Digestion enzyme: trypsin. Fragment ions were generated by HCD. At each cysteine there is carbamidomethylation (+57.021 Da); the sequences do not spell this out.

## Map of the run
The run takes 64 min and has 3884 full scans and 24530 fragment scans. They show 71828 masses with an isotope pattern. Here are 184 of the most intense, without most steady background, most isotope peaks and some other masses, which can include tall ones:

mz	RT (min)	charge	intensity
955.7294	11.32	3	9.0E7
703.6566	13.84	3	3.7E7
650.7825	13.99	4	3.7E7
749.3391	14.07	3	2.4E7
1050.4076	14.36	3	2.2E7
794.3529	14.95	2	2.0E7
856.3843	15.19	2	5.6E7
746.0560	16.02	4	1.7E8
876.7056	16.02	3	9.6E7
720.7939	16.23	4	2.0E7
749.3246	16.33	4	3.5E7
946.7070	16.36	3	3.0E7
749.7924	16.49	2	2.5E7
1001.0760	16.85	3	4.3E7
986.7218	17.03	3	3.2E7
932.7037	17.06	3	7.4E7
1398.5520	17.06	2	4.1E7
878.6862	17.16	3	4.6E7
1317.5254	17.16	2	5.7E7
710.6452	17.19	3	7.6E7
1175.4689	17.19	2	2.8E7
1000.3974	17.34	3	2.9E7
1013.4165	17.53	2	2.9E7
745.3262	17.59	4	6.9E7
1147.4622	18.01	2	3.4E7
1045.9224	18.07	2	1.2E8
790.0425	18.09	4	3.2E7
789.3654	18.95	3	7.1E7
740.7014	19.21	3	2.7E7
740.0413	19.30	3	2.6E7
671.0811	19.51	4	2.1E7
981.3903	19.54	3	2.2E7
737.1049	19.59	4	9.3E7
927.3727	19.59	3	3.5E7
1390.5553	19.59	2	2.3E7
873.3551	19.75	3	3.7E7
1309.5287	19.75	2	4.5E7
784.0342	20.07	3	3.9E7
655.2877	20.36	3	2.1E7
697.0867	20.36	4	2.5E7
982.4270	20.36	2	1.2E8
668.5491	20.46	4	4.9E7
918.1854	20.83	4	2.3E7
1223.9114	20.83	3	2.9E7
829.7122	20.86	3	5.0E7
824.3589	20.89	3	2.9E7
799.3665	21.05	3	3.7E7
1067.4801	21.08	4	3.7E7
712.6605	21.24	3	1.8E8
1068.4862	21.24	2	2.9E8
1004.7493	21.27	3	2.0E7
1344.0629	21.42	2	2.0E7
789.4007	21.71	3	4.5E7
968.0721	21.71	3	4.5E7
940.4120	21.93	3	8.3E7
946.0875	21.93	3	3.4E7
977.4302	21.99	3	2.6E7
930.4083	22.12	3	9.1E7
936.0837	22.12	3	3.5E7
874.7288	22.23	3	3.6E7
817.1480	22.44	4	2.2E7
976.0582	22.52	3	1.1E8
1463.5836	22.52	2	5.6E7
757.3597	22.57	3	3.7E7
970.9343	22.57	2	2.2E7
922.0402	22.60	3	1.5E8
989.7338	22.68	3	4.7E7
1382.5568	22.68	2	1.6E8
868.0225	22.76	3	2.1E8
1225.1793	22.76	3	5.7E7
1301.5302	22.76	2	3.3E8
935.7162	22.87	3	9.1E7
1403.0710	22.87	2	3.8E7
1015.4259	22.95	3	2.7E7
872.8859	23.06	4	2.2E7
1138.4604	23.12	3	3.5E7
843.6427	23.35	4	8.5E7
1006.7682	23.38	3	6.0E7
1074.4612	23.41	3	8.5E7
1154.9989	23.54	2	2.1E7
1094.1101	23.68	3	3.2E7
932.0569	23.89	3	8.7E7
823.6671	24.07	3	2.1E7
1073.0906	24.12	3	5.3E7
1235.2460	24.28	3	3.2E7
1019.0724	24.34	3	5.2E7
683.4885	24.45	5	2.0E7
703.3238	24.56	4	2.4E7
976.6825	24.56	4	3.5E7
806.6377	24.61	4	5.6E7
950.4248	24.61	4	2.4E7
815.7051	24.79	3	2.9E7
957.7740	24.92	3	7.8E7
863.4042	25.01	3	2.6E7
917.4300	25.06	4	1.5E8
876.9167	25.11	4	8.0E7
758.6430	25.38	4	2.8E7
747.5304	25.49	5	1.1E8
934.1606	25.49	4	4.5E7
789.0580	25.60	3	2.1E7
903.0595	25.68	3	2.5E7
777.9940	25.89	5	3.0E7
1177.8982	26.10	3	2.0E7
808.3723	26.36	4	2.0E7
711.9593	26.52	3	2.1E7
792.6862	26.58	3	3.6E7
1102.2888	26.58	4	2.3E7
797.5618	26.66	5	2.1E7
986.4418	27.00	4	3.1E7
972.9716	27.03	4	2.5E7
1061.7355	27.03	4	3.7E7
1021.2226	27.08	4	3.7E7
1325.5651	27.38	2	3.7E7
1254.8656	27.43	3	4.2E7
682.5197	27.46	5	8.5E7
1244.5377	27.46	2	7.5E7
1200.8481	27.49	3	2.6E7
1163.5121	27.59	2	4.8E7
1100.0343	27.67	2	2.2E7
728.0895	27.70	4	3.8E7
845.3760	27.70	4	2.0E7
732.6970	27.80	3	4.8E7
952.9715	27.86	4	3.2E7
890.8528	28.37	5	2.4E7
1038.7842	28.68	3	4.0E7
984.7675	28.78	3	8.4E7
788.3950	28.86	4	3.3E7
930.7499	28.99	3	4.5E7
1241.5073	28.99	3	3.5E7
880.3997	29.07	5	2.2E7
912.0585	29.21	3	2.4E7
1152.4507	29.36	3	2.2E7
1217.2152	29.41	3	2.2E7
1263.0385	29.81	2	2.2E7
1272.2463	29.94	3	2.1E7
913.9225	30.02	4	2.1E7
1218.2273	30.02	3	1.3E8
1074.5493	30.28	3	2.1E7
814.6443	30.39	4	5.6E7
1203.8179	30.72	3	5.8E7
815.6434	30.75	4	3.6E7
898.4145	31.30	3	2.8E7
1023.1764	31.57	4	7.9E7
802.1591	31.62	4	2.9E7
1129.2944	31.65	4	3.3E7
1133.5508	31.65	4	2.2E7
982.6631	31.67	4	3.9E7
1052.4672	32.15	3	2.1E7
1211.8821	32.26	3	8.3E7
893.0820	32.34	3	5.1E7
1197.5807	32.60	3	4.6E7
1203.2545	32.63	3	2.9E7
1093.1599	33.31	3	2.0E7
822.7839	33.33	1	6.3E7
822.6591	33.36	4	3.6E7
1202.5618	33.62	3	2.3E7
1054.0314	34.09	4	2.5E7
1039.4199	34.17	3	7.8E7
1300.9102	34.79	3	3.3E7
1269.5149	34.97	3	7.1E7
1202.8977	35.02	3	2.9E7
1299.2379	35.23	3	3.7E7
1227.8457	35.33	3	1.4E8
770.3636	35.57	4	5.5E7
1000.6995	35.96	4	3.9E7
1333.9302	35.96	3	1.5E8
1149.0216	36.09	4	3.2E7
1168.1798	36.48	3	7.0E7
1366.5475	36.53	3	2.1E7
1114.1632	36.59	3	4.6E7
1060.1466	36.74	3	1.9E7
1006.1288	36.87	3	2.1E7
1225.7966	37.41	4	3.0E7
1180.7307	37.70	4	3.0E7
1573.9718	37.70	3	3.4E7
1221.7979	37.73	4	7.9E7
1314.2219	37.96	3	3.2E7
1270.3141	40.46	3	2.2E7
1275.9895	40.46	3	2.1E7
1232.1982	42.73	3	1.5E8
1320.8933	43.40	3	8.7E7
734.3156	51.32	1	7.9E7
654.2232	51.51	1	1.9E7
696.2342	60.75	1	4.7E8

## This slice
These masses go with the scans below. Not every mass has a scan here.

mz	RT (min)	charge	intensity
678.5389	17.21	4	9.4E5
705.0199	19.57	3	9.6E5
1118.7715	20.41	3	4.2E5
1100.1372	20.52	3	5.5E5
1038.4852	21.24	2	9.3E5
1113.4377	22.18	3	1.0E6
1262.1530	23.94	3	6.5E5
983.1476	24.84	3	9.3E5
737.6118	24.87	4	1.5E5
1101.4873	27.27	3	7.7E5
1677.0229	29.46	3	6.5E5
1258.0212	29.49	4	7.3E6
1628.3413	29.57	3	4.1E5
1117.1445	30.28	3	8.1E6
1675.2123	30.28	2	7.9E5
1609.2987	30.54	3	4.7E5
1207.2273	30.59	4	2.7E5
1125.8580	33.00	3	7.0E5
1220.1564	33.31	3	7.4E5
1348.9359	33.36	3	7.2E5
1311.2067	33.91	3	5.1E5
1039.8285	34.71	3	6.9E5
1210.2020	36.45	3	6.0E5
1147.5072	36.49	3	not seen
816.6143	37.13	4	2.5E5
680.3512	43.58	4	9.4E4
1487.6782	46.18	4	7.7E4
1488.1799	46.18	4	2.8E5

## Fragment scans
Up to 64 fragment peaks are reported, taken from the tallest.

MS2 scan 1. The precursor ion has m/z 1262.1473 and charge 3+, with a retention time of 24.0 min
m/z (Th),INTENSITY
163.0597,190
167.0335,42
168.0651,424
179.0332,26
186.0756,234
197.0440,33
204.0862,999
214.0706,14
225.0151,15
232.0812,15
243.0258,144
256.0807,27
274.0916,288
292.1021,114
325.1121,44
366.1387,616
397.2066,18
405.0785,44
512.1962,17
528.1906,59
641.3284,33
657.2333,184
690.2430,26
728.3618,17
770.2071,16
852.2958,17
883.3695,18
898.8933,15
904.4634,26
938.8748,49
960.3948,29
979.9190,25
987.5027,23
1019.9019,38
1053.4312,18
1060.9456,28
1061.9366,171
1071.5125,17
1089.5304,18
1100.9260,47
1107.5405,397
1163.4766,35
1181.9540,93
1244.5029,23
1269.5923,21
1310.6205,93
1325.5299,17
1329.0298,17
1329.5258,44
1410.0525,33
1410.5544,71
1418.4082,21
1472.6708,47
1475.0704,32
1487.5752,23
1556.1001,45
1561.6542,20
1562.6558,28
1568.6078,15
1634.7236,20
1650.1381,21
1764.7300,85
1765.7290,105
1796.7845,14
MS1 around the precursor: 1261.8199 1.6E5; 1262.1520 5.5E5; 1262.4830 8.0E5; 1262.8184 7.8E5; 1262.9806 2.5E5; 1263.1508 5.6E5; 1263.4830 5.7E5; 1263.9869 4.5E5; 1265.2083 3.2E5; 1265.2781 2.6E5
Matches:
1. NPCTSEQNCTSPFSYK with an N-glycan of about 1865 Da, composition not settled (confidence 90%)
Marked peaks: 168.0651 HexNAc-2H2O, 186.0756 HexNAc-H2O, 204.0862 HexNAc, 366.1387 HexHexNAc, 397.2066 y3, 528.1906 Hex2HexNAc, 641.3284 y5, 728.3618 y6, 960.3948 Y0++, 1061.9366 Y1++, 1163.4766 Y2++, 1244.5029 Y3++, 1325.5299 Y4++

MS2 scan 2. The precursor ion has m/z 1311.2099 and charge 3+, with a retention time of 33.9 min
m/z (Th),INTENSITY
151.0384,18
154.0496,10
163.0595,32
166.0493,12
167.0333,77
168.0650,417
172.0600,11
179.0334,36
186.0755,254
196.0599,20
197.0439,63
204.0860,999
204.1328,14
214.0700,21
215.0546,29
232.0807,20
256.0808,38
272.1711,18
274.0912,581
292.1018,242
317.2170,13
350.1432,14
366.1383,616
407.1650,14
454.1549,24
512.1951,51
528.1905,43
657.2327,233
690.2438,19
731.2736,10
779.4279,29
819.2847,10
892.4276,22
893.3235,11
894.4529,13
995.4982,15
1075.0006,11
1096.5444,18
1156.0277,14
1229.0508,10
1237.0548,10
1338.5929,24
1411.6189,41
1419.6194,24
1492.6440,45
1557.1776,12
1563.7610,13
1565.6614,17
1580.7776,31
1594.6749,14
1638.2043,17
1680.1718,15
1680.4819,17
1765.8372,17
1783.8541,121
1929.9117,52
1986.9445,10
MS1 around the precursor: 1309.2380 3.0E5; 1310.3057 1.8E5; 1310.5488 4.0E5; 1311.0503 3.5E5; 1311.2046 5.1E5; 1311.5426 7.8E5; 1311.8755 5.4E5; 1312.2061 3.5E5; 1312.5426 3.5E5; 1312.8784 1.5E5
Matches:
1. EAGN[Glycan:HexNAc4Hex5Fuc1NeuAc2]ITTDGYEILGK (confidence 90%)
Marked peaks: 168.0650 HexNAc-2H2O, 186.0755 HexNAc-H2O, 204.0860 HexNAc, 204.1328 y2, 274.0912 NeuAc-H2O, 292.1018 NeuAc, 317.2170 y3, 366.1383 HexHexNAc, 512.1951 HexHexNAcFuc, 528.1905 Hex2HexNAc, 657.2327 HexHexNAcNeuAc, 779.4279 y7, 892.4276 Y1++, 894.4529 y8, 995.4982 y9, 1075.0006 Y3++, 1096.5444 y10, 1156.0277 Y4++, 1237.0548 Y5++, 1580.7776 Y0, 1783.8541 Y1, 1929.9117 Y1+Fuc, 1986.9445 Y2

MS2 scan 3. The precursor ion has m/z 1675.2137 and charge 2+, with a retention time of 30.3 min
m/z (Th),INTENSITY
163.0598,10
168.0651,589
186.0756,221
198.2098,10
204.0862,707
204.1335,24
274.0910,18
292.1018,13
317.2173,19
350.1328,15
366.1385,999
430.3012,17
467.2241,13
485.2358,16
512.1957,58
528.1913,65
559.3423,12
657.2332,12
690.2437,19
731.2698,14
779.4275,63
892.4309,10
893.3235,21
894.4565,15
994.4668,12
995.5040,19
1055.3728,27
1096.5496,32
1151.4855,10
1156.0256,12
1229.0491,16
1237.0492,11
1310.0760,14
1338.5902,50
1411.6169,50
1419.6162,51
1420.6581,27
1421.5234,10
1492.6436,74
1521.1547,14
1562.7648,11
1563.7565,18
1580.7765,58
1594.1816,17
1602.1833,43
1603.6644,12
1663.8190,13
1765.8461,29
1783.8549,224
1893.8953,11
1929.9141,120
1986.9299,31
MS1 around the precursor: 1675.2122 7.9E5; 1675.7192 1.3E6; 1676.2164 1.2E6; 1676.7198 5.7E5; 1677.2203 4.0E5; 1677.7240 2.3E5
Matches:
1. EAGNITTDGYEILGK carrying about 1769 Da of N-glycan of unsettled composition (confidence 90%)
Marked peaks: 168.0651 HexNAc-2H2O, 186.0756 HexNAc-H2O, 204.0862 HexNAc, 204.1335 y2, 317.2173 y3, 350.1328 GYE internal, 366.1385 HexHexNAc, 430.3012 y4, 467.2241 b5-H2O, 485.2358 b5, 512.1957 HexHexNAcFuc, 528.1913 Hex2HexNAc, 559.3423 y5, 779.4275 y7, 892.4309 Y1++, 894.4565 y8, 995.5040 y9, 1096.5496 y10, 1151.4855 b11, 1156.0256 Y4++, 1237.0492 Y5++, 1580.7765 Y0, 1783.8549 Y1, 1929.9141 Y1+Fuc, 1986.9299 Y2

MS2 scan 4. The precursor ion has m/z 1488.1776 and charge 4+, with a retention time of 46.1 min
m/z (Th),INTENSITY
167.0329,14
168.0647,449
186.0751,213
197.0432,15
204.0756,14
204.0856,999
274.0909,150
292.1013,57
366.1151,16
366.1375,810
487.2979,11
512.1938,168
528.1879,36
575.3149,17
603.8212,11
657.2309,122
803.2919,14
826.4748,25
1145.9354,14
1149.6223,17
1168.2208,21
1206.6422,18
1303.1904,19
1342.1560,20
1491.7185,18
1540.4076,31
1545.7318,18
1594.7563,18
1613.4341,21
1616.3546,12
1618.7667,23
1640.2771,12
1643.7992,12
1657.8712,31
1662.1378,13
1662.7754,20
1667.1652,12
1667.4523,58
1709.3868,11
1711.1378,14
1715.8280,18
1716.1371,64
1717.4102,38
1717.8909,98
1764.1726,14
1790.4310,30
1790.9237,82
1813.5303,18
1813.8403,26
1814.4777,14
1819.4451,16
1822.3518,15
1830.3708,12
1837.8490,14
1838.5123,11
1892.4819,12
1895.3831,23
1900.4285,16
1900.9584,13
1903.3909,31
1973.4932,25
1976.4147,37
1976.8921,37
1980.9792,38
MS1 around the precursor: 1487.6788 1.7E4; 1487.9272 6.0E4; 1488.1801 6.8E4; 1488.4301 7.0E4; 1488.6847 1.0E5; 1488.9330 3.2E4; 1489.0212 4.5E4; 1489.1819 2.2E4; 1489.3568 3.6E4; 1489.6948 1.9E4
Matches: unassigned

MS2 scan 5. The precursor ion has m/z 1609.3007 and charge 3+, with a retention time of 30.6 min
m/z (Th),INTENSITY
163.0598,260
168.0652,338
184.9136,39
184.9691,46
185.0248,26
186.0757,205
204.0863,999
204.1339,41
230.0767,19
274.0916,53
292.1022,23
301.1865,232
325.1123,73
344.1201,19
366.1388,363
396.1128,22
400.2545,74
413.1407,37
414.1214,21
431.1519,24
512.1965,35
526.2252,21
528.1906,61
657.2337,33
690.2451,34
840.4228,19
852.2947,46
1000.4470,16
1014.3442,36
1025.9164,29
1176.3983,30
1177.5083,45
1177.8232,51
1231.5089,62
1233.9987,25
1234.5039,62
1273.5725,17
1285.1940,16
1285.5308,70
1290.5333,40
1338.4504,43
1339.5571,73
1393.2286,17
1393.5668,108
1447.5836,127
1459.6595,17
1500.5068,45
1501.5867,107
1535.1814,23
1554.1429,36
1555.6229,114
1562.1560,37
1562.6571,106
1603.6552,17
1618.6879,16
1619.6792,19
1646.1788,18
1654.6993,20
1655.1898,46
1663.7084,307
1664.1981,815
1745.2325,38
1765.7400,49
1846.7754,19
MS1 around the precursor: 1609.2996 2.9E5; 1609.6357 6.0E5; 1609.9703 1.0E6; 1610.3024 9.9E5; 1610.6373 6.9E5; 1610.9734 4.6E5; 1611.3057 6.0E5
Matches:
1. DNNSIICSGLGDCVCGQCLCHTSDVPGK with an N-glycan of about 1703 Da, composition not settled (confidence 90%)
Marked peaks: 168.0652 HexNAc-2H2O, 186.0757 HexNAc-H2O, 204.0863 HexNAc, 204.1339 y2, 230.0767 b2, 301.1865 y3, 344.1201 b3, 366.1388 HexHexNAc, 400.2545 y4, 413.1407 b4-H2O, 414.1214 b4-NH3, 431.1519 b4, 526.2252 b5-H2O, 528.1906 Hex2HexNAc, 840.4228 y8, 1000.4470 y9, 1233.9987 y22++, 1234.5039 y22++ M+1, 1273.5725 y11, 1285.1940 Y4+++, 1285.5308 Y4+++ M+1, 1290.5333 y23++, 1562.1560 Y0++, 1562.6571 Y0++ M+1, 1618.6879 y14, 1619.6792 y14 M+1, 1663.7084 Y1++, 1664.1981 Y1++ M+1

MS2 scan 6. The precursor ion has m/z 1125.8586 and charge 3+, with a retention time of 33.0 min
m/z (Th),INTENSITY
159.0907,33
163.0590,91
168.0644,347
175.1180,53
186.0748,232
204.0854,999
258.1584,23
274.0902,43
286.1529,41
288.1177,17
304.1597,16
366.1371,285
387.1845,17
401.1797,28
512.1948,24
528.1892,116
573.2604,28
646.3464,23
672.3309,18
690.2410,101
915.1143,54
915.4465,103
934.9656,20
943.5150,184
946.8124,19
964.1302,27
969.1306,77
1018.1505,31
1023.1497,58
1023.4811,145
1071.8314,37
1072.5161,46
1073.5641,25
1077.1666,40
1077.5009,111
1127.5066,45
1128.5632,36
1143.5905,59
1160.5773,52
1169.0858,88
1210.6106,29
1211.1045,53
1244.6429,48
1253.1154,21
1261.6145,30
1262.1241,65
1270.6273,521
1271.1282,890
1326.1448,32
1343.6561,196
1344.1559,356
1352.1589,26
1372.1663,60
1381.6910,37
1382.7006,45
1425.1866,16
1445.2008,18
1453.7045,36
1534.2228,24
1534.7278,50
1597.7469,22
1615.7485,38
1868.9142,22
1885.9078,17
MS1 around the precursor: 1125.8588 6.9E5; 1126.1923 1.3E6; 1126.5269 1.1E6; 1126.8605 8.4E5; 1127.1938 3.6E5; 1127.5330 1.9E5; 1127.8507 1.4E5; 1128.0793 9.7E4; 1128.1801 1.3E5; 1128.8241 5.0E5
Matches:
1. VWDTAVGLN[Glycan:HexNAc2Hex3Fuc1]HTAEPSLQTLER (confidence 90%)
Marked peaks: 159.0907 imm(W), 168.0644 HexNAc-2H2O, 175.1180 y1, 186.0748 HexNAc-H2O, 204.0854 HexNAc, 258.1584 a2, 286.1529 b2, 288.1177 DTA internal, 304.1597 y2, 366.1371 HexHexNAc, 387.1845 DTAV internal, 401.1797 b3, 512.1948 HexHexNAcFuc, 528.1892 Hex2HexNAc, 573.2604 b5, 646.3464 y5, 672.3309 b6, 915.1143 Y2+++, 915.4465 Y2+++ M+1, 943.5150 y8, 969.1306 Y3+++, 1023.1497 Y4+++, 1023.4811 Y4+++ M+1, 1077.1666 Y5+++, 1077.5009 Y5+++ M+1, 1143.5905 y10, 1169.0858 Y0++, 1244.6429 y11, 1270.6273 Y1++, 1271.1282 Y1++ M+1, 1343.6561 Y1+Fuc++, 1344.1559 Y1+Fuc++ M+1, 1372.1663 Y2++, 1381.6910 y12, 1382.7006 y12 M+1, 1445.2008 Y2+Fuc++, 1534.2228 Y4++, 1534.7278 Y4++ M+1

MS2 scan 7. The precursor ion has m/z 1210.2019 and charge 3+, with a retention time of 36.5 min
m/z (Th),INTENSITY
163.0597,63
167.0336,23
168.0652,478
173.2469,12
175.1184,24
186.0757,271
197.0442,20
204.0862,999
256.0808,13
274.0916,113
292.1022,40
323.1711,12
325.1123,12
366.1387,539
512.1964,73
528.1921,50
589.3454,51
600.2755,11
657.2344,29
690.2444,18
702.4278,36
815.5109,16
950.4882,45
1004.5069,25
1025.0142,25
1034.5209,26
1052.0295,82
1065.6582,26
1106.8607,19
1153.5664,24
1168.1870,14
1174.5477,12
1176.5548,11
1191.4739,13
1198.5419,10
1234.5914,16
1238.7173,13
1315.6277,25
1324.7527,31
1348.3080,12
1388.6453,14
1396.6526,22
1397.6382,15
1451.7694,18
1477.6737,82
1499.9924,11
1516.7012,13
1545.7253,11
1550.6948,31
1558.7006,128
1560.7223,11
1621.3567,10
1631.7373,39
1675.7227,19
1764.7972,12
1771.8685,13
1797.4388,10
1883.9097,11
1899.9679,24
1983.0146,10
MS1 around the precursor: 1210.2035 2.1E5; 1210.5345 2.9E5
Matches:
1. NCTSISGDLHILPVAFR with an N-glycan of about 1728 Da, composition not settled, taking the precursor as the M+1 isotope peak (confidence 90%)
Marked peaks: 168.0652 HexNAc-2H2O, 175.1184 y1, 186.0757 HexNAc-H2O, 204.0862 HexNAc, 366.1387 HexHexNAc, 512.1964 HexHexNAcFuc, 528.1921 Hex2HexNAc, 589.3454 y5, 702.4278 y6, 815.5109 y7, 950.4882 Y0++, 1052.0295 Y1++, 1065.6582 y9, 1153.5664 Y2++, 1198.5419 b11, 1234.5914 Y3++, 1315.6277 Y4++, 1324.7527 y12, 1396.6526 Y5++, 1899.9679 Y0

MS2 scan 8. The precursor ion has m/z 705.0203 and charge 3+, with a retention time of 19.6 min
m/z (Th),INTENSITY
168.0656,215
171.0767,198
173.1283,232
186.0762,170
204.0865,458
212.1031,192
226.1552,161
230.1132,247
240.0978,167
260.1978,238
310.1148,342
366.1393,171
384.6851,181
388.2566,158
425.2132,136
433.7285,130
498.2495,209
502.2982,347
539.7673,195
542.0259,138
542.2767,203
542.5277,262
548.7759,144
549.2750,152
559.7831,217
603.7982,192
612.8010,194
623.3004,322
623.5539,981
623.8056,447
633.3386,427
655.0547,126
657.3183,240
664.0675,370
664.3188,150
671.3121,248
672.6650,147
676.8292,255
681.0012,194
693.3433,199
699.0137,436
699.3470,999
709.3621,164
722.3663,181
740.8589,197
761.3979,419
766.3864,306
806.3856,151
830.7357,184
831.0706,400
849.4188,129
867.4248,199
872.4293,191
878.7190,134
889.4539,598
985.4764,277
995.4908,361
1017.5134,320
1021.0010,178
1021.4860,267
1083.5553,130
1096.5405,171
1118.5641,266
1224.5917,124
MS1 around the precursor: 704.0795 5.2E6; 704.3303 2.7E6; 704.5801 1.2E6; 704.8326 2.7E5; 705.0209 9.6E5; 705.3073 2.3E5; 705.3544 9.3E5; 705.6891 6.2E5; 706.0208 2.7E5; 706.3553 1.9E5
Matches:
1. KPTGGPGGGGTQTQQQMNQLK (confidence 99%)
Marked peaks: 212.1031 GGP internal, 226.1552 b2, 230.1132 TQ internal, 260.1978 y2, 388.2566 y3, 425.2132 b11-H2O++, 498.2495 b12++, 502.2982 y4, 539.7673 b13-H2O++, 548.7759 b13++, 549.2750 b13++ M+1, 559.7831 y9++, 603.7982 b14-H2O++, 612.8010 b14++, 623.8056 y10++, 633.3386 y5, 676.8292 b15++, 699.0137 precursor-H2O+++, 699.3470 precursor-NH3+++, 709.3621 b9, 740.8589 b16++, 761.3979 y6, 766.3864 b10, 806.3856 b17++, 849.4188 b11-H2O, 867.4248 b11, 872.4293 y7-NH3, 889.4539 y7, 995.4908 b12, 1017.5134 y8, 1096.5405 b13, 1118.5641 y9, 1224.5917 b14

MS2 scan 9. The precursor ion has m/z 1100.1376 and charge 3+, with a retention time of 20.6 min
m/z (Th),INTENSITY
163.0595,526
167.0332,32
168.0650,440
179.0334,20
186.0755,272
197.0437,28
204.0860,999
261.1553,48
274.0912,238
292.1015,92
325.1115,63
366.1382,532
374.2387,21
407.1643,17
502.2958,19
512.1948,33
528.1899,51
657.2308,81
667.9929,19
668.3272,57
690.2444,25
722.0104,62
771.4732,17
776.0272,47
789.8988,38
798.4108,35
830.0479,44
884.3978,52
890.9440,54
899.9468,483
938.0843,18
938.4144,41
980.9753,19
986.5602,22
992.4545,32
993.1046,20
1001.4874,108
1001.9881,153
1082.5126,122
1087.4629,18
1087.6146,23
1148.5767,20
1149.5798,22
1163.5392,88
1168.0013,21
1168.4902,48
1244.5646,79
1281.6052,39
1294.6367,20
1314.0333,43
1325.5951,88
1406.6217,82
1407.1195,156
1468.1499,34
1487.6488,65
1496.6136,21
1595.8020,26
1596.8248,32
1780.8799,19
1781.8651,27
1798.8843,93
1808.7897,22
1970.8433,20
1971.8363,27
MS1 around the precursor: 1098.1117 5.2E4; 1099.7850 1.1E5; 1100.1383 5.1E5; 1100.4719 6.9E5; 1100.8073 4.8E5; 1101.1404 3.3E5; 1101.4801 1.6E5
Matches:
1. EAGNHTSGAGLVQINK, glycosylated (about 1703 Da of glycan, composition uncertain) (confidence 90%)
Marked peaks: 168.0650 HexNAc-2H2O, 186.0755 HexNAc-H2O, 204.0860 HexNAc, 261.1553 y2, 366.1382 HexHexNAc, 374.2387 y3, 502.2958 y4, 528.1899 Hex2HexNAc, 667.9929 Y2+++, 668.3272 b14++, 722.0104 Y3+++, 771.4732 y7, 776.0272 Y4+++, 798.4108 Y0++, 830.0479 Y5+++, 899.9468 Y1++, 986.5602 y10, 1001.4874 Y2++, 1001.9881 Y2++ M+1, 1082.5126 Y3++, 1087.6146 y11, 1163.5392 Y4++, 1244.5646 Y5++, 1595.8020 Y0, 1798.8843 Y1

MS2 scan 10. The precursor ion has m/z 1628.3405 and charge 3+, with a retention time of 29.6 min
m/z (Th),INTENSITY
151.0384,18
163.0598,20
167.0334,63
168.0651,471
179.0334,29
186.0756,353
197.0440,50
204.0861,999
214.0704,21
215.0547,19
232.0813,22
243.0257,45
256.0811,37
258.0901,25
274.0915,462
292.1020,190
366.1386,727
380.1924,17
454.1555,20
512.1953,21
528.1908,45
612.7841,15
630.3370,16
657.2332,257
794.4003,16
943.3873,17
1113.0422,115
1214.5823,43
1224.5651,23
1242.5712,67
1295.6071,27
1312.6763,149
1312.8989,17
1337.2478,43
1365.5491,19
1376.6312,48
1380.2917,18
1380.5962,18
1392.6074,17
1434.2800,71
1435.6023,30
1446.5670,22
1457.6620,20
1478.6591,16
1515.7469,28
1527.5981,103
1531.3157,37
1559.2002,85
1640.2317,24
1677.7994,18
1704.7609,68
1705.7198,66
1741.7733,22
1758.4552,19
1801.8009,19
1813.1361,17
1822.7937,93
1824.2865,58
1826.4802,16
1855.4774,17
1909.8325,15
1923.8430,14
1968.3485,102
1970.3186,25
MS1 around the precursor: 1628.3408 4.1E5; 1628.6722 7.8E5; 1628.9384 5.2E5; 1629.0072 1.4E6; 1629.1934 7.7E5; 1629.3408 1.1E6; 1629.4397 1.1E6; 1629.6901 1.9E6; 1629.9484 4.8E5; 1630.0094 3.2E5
Matches: unassigned

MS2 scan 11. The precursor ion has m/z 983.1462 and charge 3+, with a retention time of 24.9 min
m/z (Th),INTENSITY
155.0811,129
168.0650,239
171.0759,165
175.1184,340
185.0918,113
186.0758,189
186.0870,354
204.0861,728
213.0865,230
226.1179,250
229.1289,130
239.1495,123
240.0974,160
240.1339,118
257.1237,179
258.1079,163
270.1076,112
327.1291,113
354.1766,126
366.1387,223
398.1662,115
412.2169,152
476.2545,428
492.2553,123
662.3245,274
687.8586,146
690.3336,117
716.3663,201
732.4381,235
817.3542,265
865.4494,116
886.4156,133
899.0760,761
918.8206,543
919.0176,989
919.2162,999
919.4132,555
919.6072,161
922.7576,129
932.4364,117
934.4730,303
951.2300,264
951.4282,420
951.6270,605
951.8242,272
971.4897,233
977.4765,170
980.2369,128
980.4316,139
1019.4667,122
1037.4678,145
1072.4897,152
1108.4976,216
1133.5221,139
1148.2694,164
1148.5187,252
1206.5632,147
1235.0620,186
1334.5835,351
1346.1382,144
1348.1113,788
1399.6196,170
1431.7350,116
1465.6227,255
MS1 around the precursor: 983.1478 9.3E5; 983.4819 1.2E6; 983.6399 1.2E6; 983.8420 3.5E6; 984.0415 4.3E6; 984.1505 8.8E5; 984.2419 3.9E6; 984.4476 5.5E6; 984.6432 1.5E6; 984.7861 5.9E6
Matches:
1. KQPPPLAPQSPQGGVMGGSNSNQQQQMR (confidence 90%)
Marked peaks: 175.1184 y1, 239.1495 b2-H2O, 240.1339 b2-NH3, 690.3336 y5, 732.4381 b7, 932.4364 y7, 977.4765 precursor-NH3+++, 1019.4667 y8, 1108.4976 y21++, 1334.5835 y12, 1346.1382 y26++, 1465.6227 y13

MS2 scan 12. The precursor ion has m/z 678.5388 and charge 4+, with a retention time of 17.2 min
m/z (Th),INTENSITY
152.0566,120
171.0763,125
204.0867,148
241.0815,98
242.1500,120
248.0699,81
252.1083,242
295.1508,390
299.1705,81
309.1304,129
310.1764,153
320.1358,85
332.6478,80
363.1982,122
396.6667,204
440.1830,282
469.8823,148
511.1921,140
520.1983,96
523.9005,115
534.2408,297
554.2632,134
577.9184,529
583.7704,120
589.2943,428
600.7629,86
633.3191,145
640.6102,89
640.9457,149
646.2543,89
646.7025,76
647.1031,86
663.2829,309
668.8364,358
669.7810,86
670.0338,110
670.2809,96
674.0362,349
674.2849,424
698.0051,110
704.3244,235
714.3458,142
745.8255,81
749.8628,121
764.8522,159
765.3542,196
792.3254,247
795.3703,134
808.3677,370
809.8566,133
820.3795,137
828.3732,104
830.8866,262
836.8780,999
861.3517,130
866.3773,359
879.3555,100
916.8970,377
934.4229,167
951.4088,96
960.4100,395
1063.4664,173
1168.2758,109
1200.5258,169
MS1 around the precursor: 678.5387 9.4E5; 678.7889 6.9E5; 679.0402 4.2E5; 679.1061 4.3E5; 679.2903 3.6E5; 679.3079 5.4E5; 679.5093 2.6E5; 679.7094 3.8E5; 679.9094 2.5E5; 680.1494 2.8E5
Matches:
1. NHGPQEESCGSSQLHENSGSPETSR (confidence 99%)
Marked peaks: 242.1500 QL internal, 248.0699 SC internal, 252.1083 b2, 295.1508 y5++, 309.1304 b3, 363.1982 y3, 396.6667 b7++, 440.1830 b8++, 511.1921 b9-H2O++, 520.1983 b9++, 534.2408 b5, 589.2943 y5, 600.7629 y11++, 640.6102 y18+++, 640.9457 y18+++ M+1, 646.2543 b6-NH3, 663.2829 b6, 674.0362 precursor-H2O++++, 674.2849 precursor-NH3++++, 764.8522 y14++, 765.3542 y14++ M+1, 792.3254 b7, 808.3677 y15++, 820.3795 y8, 828.3732 y16-NH3++, 836.8780 y16++, 861.3517 b8-H2O, 879.3555 b8, 916.8970 y17++, 934.4229 y9, 951.4088 y18-H2O++, 960.4100 y18++, 1063.4664 y10, 1200.5258 y11

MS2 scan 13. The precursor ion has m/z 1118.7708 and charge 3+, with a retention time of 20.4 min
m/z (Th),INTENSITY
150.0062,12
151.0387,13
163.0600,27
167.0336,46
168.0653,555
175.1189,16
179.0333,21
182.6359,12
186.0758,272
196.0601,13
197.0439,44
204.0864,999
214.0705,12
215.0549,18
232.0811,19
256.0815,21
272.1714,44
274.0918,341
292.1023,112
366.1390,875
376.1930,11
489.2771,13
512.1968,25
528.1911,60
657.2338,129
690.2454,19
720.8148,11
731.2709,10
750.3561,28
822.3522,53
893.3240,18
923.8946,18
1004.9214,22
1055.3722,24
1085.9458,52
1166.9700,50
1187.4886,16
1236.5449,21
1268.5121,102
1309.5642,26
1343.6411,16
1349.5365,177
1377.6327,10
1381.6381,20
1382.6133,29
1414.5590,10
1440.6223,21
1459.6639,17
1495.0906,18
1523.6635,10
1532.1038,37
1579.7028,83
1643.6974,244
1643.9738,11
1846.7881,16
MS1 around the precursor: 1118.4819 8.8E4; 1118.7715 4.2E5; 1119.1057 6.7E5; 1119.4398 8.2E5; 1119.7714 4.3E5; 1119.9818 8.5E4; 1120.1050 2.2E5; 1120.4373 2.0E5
Matches:
1. M[Oxidation]DGASNVTCINSR carrying about 1914 Da of N-glycan of unsettled composition (confidence 90%)
Marked peaks: 168.0653 HexNAc-2H2O, 175.1189 y1, 186.0758 HexNAc-H2O, 204.0864 HexNAc, 274.0918 NeuAc-H2O, 292.1023 NeuAc, 366.1390 HexHexNAc, 376.1930 y3, 489.2771 y4, 528.1911 Hex2HexNAc, 657.2338 HexHexNAcNeuAc, 720.8148 Y0++, 750.3561 y6, 822.3522 Y1++, 923.8946 Y2++, 1004.9214 Y3++, 1085.9458 Y4++, 1166.9700 Y5++, 1440.6223 Y0, 1643.6974 Y1, 1846.7881 Y2

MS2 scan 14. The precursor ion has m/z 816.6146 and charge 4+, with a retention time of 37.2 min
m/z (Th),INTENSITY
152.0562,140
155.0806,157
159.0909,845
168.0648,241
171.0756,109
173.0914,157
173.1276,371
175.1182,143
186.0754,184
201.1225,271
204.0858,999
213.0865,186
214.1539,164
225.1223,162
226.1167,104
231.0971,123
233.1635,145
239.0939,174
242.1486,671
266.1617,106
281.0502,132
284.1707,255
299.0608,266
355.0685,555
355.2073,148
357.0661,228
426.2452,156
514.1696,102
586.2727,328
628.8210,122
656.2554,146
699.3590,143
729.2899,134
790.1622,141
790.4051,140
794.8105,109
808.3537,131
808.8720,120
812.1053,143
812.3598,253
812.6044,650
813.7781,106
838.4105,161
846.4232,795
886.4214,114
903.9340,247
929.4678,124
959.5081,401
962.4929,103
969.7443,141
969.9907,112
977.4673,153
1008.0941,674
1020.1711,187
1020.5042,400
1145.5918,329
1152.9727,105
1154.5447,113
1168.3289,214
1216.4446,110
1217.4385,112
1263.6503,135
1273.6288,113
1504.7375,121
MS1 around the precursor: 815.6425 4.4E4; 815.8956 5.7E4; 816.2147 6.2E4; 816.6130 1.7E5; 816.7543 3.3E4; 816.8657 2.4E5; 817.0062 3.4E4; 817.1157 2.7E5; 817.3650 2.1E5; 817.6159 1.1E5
Matches:
1. LQSECHPDTCTQMTATEQWIFLCAAHK (confidence 90%)
Marked peaks: 155.0806 TA-H2O internal, 159.0909 imm(W), 173.0914 TA internal, 213.0865 PD internal, 214.1539 a2, 225.1223 b2-NH3, 231.0971 TE internal, 242.1486 b2, 266.1617 y2-H2O, 284.1707 y2, 355.2073 y3, 426.2452 y4, 514.1696 SECH internal, 586.2727 y5, 628.8210 y10-NH3++, 656.2554 b11-H2O++, 699.3590 y6, 729.2899 b12++, 794.8105 b13++, 812.1053 precursor-H2O++++, 812.3598 precursor-NH3++++, 812.6044 precursor-NH3++++ M+1, 838.4105 y14++, 846.4232 y7, 903.9340 y15++, 959.5081 y8, 1008.0941 y25+++, 1145.5918 y9, 1152.9727 b19++, 1273.6288 y10

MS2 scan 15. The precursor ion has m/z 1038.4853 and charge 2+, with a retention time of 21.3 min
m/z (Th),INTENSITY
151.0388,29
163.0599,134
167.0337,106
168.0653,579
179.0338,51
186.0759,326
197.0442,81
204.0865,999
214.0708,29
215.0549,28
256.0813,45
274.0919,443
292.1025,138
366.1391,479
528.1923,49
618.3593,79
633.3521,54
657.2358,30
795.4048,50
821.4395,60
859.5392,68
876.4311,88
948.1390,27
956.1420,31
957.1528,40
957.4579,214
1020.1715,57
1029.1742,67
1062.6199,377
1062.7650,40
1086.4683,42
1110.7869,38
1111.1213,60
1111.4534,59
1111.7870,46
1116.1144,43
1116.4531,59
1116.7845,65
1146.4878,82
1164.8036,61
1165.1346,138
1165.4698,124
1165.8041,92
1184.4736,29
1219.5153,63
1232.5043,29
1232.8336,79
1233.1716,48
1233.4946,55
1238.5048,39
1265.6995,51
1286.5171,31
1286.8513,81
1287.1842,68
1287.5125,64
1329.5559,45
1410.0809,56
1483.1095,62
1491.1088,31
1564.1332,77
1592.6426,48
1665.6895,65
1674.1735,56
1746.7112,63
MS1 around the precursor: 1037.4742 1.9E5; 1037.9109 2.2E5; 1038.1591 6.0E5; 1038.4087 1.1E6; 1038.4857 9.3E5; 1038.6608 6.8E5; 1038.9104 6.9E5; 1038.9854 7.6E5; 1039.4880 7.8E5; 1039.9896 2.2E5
Matches: unassigned

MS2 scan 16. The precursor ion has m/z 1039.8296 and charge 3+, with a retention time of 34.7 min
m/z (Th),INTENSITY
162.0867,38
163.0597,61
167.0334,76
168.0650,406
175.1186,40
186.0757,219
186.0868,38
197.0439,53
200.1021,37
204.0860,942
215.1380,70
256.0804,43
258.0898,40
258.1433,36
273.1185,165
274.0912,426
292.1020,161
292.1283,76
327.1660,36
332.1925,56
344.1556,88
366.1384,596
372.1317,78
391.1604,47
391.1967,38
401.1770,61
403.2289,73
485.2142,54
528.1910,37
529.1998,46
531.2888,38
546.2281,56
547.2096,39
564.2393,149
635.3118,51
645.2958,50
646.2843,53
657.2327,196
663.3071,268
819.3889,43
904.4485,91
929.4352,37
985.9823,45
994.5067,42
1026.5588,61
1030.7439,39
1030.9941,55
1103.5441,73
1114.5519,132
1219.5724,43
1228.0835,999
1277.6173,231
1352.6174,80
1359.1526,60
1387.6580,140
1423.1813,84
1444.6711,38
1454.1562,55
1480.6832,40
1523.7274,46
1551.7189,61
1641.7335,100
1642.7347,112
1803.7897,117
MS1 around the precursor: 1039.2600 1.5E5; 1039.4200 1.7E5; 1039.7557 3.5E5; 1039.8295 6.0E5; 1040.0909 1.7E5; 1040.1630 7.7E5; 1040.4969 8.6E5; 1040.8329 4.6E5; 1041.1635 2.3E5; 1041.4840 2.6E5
Matches:
1. SGQAGYVPCNILGEARPEDAGAPFEQAGQK (confidence 90%)
Marked peaks: 200.1021 AGA internal, 258.1433 y2-NH3, 273.1185 b3, 292.1283 AGY internal, 332.1925 y3, 344.1556 b4, 372.1317 PCN internal, 391.1967 AGYV internal, 401.1770 b5, 403.2289 y4, 485.2142 PCNI internal, 531.2888 y5, 546.2281 b6-H2O, 547.2096 b6-NH3, 564.2393 b6, 635.3118 a7, 645.2958 b7-H2O, 646.2843 b7-NH3, 663.3071 b7, 904.4485 y8, 929.4352 y18++, 985.9823 y19++, 1103.5441 y11, 1219.5724 y23-NH3++, 1228.0835 y23++, 1277.6173 y24++, 1359.1526 y25++, 1387.6580 y26++, 1423.1813 y27++, 1444.6711 y14

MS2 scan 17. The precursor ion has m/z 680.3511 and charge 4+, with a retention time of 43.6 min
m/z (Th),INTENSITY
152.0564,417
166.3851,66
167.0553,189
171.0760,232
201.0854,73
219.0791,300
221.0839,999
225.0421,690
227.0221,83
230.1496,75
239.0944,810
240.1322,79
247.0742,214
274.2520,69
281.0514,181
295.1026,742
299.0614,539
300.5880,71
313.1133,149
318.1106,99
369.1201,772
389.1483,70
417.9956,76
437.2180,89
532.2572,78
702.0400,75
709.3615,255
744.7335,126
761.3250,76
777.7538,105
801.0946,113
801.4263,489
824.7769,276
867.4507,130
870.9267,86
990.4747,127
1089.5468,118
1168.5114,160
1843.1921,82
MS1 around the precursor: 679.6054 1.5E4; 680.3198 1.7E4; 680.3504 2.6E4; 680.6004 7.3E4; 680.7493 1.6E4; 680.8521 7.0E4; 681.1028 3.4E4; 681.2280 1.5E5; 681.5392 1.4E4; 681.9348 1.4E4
Matches:
1. DMAAVQRTLMALGSLAVTKNDGHYR (confidence 90%)
Marked peaks: 219.0791 a2, 247.0742 b2, 318.1106 b3, 389.1483 b4, 437.2180 b8++, 532.2572 y4, 709.3615 y13++, 761.3250 y6, 801.0946 y22+++, 801.4263 y15++, 824.7769 y23+++, 990.4747 y8, 1089.5468 y9

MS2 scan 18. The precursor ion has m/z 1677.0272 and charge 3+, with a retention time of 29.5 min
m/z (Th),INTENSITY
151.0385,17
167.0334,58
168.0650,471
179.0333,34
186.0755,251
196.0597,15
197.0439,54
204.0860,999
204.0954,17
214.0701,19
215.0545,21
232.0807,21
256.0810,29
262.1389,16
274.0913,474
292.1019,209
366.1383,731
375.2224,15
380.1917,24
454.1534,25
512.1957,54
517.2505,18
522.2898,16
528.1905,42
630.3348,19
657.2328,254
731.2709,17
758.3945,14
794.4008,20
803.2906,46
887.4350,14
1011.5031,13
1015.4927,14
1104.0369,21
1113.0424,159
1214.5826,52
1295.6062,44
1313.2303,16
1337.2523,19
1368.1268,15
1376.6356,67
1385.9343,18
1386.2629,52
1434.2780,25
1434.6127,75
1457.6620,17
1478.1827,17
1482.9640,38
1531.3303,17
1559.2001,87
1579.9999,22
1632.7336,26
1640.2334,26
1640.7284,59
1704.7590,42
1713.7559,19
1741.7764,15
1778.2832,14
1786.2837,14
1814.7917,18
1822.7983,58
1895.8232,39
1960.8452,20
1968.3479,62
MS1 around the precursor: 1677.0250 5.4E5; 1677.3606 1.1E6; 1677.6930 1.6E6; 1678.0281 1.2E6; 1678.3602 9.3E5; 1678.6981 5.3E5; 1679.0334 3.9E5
Matches:
1. ELHHLQEQN[Glycan:HexNAc5Hex6Fuc1NeuAc3]VSNAFLDK (confidence 90%)
Marked peaks: 168.0650 HexNAc-2H2O, 186.0755 HexNAc-H2O, 204.0860 HexNAc, 262.1389 y2, 274.0913 NeuAc-H2O, 292.1019 NeuAc, 366.1383 HexHexNAc, 375.2224 y3, 380.1917 b3, 512.1957 HexHexNAcFuc, 517.2505 b4, 522.2898 y4, 528.1905 Hex2HexNAc, 630.3348 b5, 657.2328 HexHexNAcNeuAc, 758.3945 b6, 794.4008 y7, 887.4350 b7, 1011.5031 Y0++, 1015.4927 b8, 1113.0424 Y1++, 1214.5826 Y2++, 1295.6062 Y3++, 1376.6356 Y4++, 1457.6620 Y5++

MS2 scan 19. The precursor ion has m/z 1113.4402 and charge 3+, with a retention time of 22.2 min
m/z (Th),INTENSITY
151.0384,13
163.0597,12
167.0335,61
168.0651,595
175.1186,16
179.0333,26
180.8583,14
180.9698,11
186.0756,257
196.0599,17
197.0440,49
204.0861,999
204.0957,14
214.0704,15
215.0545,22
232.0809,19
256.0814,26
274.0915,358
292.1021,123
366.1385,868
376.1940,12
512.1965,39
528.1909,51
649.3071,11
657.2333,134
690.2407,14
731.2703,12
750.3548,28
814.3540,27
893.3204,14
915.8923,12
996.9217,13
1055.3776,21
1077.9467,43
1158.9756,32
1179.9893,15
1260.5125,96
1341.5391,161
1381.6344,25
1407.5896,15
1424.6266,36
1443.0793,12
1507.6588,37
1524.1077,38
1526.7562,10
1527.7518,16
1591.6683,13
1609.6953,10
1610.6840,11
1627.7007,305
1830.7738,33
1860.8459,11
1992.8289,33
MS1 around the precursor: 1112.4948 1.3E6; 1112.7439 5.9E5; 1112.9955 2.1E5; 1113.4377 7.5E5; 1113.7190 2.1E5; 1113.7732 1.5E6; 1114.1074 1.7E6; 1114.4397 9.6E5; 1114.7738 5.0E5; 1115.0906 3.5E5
Matches: none found

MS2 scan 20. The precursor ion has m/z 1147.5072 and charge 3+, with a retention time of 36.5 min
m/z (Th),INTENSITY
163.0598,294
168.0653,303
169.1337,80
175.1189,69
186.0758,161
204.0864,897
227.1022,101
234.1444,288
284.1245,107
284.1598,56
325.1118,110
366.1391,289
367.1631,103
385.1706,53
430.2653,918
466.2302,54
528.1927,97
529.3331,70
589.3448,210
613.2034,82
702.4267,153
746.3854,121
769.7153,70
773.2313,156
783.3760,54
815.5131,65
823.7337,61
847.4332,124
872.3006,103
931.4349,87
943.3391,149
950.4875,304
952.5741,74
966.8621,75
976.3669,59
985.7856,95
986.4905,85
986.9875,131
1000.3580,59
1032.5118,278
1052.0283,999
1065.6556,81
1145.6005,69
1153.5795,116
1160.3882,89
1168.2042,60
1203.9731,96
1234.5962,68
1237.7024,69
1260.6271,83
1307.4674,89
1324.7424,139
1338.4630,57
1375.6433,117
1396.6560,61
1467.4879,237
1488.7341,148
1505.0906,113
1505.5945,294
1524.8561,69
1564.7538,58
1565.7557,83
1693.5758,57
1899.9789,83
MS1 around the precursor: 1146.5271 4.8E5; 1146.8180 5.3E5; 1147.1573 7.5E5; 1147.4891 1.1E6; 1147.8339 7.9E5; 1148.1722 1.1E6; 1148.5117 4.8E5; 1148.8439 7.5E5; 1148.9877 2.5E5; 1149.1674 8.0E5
Matches:
1. N[Glycan:HexNAc2Hex7]CTSISGDLHILPVAFR (confidence 90%)
Marked peaks: 168.0653 HexNAc-2H2O, 175.1189 y1, 186.0758 HexNAc-H2O, 204.0864 HexNAc, 366.1391 HexHexNAc, 528.1927 Hex2HexNAc, 589.3448 y5, 702.4267 y6, 815.5131 y7, 931.4349 Y5+++, 950.4875 Y0++, 952.5741 y8, 1052.0283 Y1++, 1065.6556 y9, 1153.5795 Y2++, 1234.5962 Y3++, 1237.7024 y11, 1324.7424 y12, 1396.6560 Y5++, 1524.8561 y14, 1899.9789 Y0

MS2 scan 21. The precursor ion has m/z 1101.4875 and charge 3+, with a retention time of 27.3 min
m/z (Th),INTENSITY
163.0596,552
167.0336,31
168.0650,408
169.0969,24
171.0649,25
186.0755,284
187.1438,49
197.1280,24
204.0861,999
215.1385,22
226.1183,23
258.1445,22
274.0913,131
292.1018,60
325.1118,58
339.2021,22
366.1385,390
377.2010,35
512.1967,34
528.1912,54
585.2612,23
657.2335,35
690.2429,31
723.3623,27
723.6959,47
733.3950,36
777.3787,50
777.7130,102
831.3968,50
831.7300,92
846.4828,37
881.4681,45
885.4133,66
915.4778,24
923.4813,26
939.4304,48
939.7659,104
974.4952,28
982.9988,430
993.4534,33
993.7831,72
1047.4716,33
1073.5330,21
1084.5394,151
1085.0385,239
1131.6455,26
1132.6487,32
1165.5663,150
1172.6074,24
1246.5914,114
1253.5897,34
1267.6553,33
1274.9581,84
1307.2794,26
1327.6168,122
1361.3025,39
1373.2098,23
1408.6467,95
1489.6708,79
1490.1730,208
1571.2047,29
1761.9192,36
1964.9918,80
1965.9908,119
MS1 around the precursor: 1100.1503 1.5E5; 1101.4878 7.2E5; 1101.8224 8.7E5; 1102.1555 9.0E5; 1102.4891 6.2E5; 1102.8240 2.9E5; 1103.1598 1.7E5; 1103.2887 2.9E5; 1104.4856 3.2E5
Matches:
1. VPLQSAHLYYNVTEK plus an N-glycan near 1541 Da; its composition is open (confidence 90%)
Marked peaks: 168.0650 HexNAc-2H2O, 186.0755 HexNAc-H2O, 197.1280 b2, 204.0861 HexNAc, 258.1445 y2-H2O, 339.2021 PLQ internal, 366.1385 HexHexNAc, 377.2010 y3, 528.1912 Hex2HexNAc, 723.3623 Y2+++, 723.6959 Y2+++ M+1, 733.3950 b7, 777.3787 Y3+++, 777.7130 Y3+++ M+1, 831.3968 Y4+++, 831.7300 Y4+++ M+1, 846.4828 b8, 881.4681 Y0++, 885.4133 Y5+++, 982.9988 Y1++, 1084.5394 Y2++, 1085.0385 Y2++ M+1, 1165.5663 Y3++, 1172.6074 b10, 1246.5914 Y4++, 1327.6168 Y5++, 1761.9192 Y0, 1964.9918 Y1, 1965.9908 Y1 M+1

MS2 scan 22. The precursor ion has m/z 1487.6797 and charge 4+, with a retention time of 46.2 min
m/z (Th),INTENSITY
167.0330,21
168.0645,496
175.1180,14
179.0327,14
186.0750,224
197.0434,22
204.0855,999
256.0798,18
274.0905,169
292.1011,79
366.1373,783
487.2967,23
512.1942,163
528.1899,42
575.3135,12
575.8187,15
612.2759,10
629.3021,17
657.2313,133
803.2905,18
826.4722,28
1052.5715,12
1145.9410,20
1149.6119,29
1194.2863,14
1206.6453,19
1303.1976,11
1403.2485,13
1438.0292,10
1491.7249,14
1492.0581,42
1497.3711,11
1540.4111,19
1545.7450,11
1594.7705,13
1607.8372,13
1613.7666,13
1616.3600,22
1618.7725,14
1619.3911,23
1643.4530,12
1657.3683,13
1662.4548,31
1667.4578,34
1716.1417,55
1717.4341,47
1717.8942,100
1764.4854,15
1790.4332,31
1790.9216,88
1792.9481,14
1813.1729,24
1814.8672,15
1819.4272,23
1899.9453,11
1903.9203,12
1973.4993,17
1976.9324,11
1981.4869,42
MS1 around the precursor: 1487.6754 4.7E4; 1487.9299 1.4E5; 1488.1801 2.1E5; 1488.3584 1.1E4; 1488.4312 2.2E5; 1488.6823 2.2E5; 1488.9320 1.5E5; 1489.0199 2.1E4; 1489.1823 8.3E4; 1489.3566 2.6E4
Matches:
1. TAGWNVPIGTLRPFLN[Glycan:HexNAc5Hex6Fuc1NeuAc2]WTGPPEPIEAAVAR as its M+1 isotope (confidence 90%)
Marked peaks: 168.0645 HexNAc-2H2O, 175.1180 y1, 186.0750 HexNAc-H2O, 204.0855 HexNAc, 274.0905 NeuAc-H2O, 292.1011 NeuAc, 366.1373 HexHexNAc, 487.2967 y5, 512.1942 HexHexNAcFuc, 528.1899 Hex2HexNAc, 575.3135 y11++, 575.8187 y11++ M+1, 612.2759 b6-NH3, 629.3021 b6, 657.2313 HexHexNAcNeuAc, 826.4722 y8, 1052.5715 y10, 1149.6119 y11, 1206.6453 y12, 1790.4332 Y1+Fuc++, 1790.9216 Y1+Fuc++ M+1, 1899.9453 Y3++

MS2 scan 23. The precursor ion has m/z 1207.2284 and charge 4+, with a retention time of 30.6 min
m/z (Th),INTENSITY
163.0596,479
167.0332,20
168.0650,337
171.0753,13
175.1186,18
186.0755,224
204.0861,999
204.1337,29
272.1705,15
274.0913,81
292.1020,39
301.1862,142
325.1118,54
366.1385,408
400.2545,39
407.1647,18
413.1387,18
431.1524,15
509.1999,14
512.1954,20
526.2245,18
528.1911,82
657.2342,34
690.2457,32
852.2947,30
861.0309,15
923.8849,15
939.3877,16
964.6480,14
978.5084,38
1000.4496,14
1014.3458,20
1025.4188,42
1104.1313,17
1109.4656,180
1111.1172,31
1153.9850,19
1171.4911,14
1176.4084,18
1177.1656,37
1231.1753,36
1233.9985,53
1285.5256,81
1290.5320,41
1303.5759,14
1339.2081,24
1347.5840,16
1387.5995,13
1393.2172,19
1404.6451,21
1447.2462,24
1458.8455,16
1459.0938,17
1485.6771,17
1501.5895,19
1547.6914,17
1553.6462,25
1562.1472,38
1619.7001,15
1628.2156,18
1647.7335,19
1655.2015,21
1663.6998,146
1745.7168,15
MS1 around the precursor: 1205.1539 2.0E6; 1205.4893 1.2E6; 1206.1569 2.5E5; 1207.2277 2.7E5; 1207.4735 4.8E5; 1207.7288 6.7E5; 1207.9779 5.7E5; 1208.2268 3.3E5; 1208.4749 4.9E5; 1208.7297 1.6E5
Matches:
1. DNNSIICSGLGDCVCGQCLCHTSDVPGK plus an N-glycan near 1703 Da; its composition is open (confidence 90%)
Marked peaks: 168.0650 HexNAc-2H2O, 186.0755 HexNAc-H2O, 204.0861 HexNAc, 204.1337 y2, 301.1862 y3, 366.1385 HexHexNAc, 400.2545 y4, 413.1387 b4-H2O, 431.1524 b4, 526.2245 b5-H2O, 528.1911 Hex2HexNAc, 939.3877 y16++, 1000.4496 y9, 1025.4188 y18++, 1109.4656 Y1+++, 1153.9850 y21++, 1177.1656 Y2+++, 1231.1753 Y3+++, 1233.9985 y22++, 1290.5320 y23++, 1339.2081 Y5+++, 1562.1472 Y0++, 1663.6998 Y1++

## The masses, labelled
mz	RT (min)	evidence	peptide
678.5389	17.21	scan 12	NHGPQEESCGSSQLHENSGSPETSR
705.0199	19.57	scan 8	KPTGGPGGGGTQTQQQMNQLK
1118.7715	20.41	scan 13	M[Oxidation]DGASNVTCINSR carrying about 1914 Da of N-glycan of unsettled composition
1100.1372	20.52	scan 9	EAGNHTSGAGLVQINK plus an N-glycan near 1703 Da; its composition is open
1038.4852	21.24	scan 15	not assigned
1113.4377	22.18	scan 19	not assigned
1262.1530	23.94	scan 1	NPCTSEQNCTSPFSYK carrying about 1865 Da of N-glycan of unsettled composition
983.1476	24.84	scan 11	KQPPPLAPQSPQGGVMGGSNSNQQQQMR
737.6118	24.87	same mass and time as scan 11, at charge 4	KQPPPLAPQSPQGGVMGGSNSNQQQQMR
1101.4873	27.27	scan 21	VPLQSAHLYYNVTEK, glycosylated (about 1541 Da of glycan, composition uncertain)
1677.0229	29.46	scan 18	ELHHLQEQN[Glycan:HexNAc5Hex6Fuc1NeuAc3]VSNAFLDK
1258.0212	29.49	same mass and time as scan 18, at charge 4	ELHHLQEQN[Glycan:HexNAc5Hex6Fuc1NeuAc3]VSNAFLDK
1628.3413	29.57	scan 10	not assigned
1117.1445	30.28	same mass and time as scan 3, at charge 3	EAGNITTDGYEILGK with an N-glycan of about 1769 Da, composition not settled
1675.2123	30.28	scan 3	EAGNITTDGYEILGK plus an N-glycan near 1769 Da; its composition is open
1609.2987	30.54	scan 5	DNNSIICSGLGDCVCGQCLCHTSDVPGK carrying about 1703 Da of N-glycan of unsettled composition
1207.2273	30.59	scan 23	DNNSIICSGLGDCVCGQCLCHTSDVPGK with an N-glycan of about 1703 Da, composition not settled
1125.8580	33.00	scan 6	VWDTAVGLN[Glycan:HexNAc2Hex3Fuc1]HTAEPSLQTLER
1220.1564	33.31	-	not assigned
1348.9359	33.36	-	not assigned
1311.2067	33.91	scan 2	EAGN[Glycan:HexNAc4Hex5Fuc1NeuAc2]ITTDGYEILGK
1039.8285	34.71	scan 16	SGQAGYVPCNILGEARPEDAGAPFEQAGQK
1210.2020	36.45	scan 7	NCTSISGDLHILPVAFR plus an N-glycan near 1728 Da; its composition is open, taking the precursor as the M+1 isotope peak
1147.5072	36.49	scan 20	N[Glycan:HexNAc2Hex7]CTSISGDLHILPVAFR
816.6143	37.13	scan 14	LQSECHPDTCTQMTATEQWIFLCAAHK
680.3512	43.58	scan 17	DMAAVQRTLMALGSLAVTKNDGHYR
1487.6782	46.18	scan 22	TAGWNVPIGTLRPFLN[Glycan:HexNAc5Hex6Fuc1NeuAc2]WTGPPEPIEAAVAR as its M+1 isotope
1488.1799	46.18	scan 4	not assigned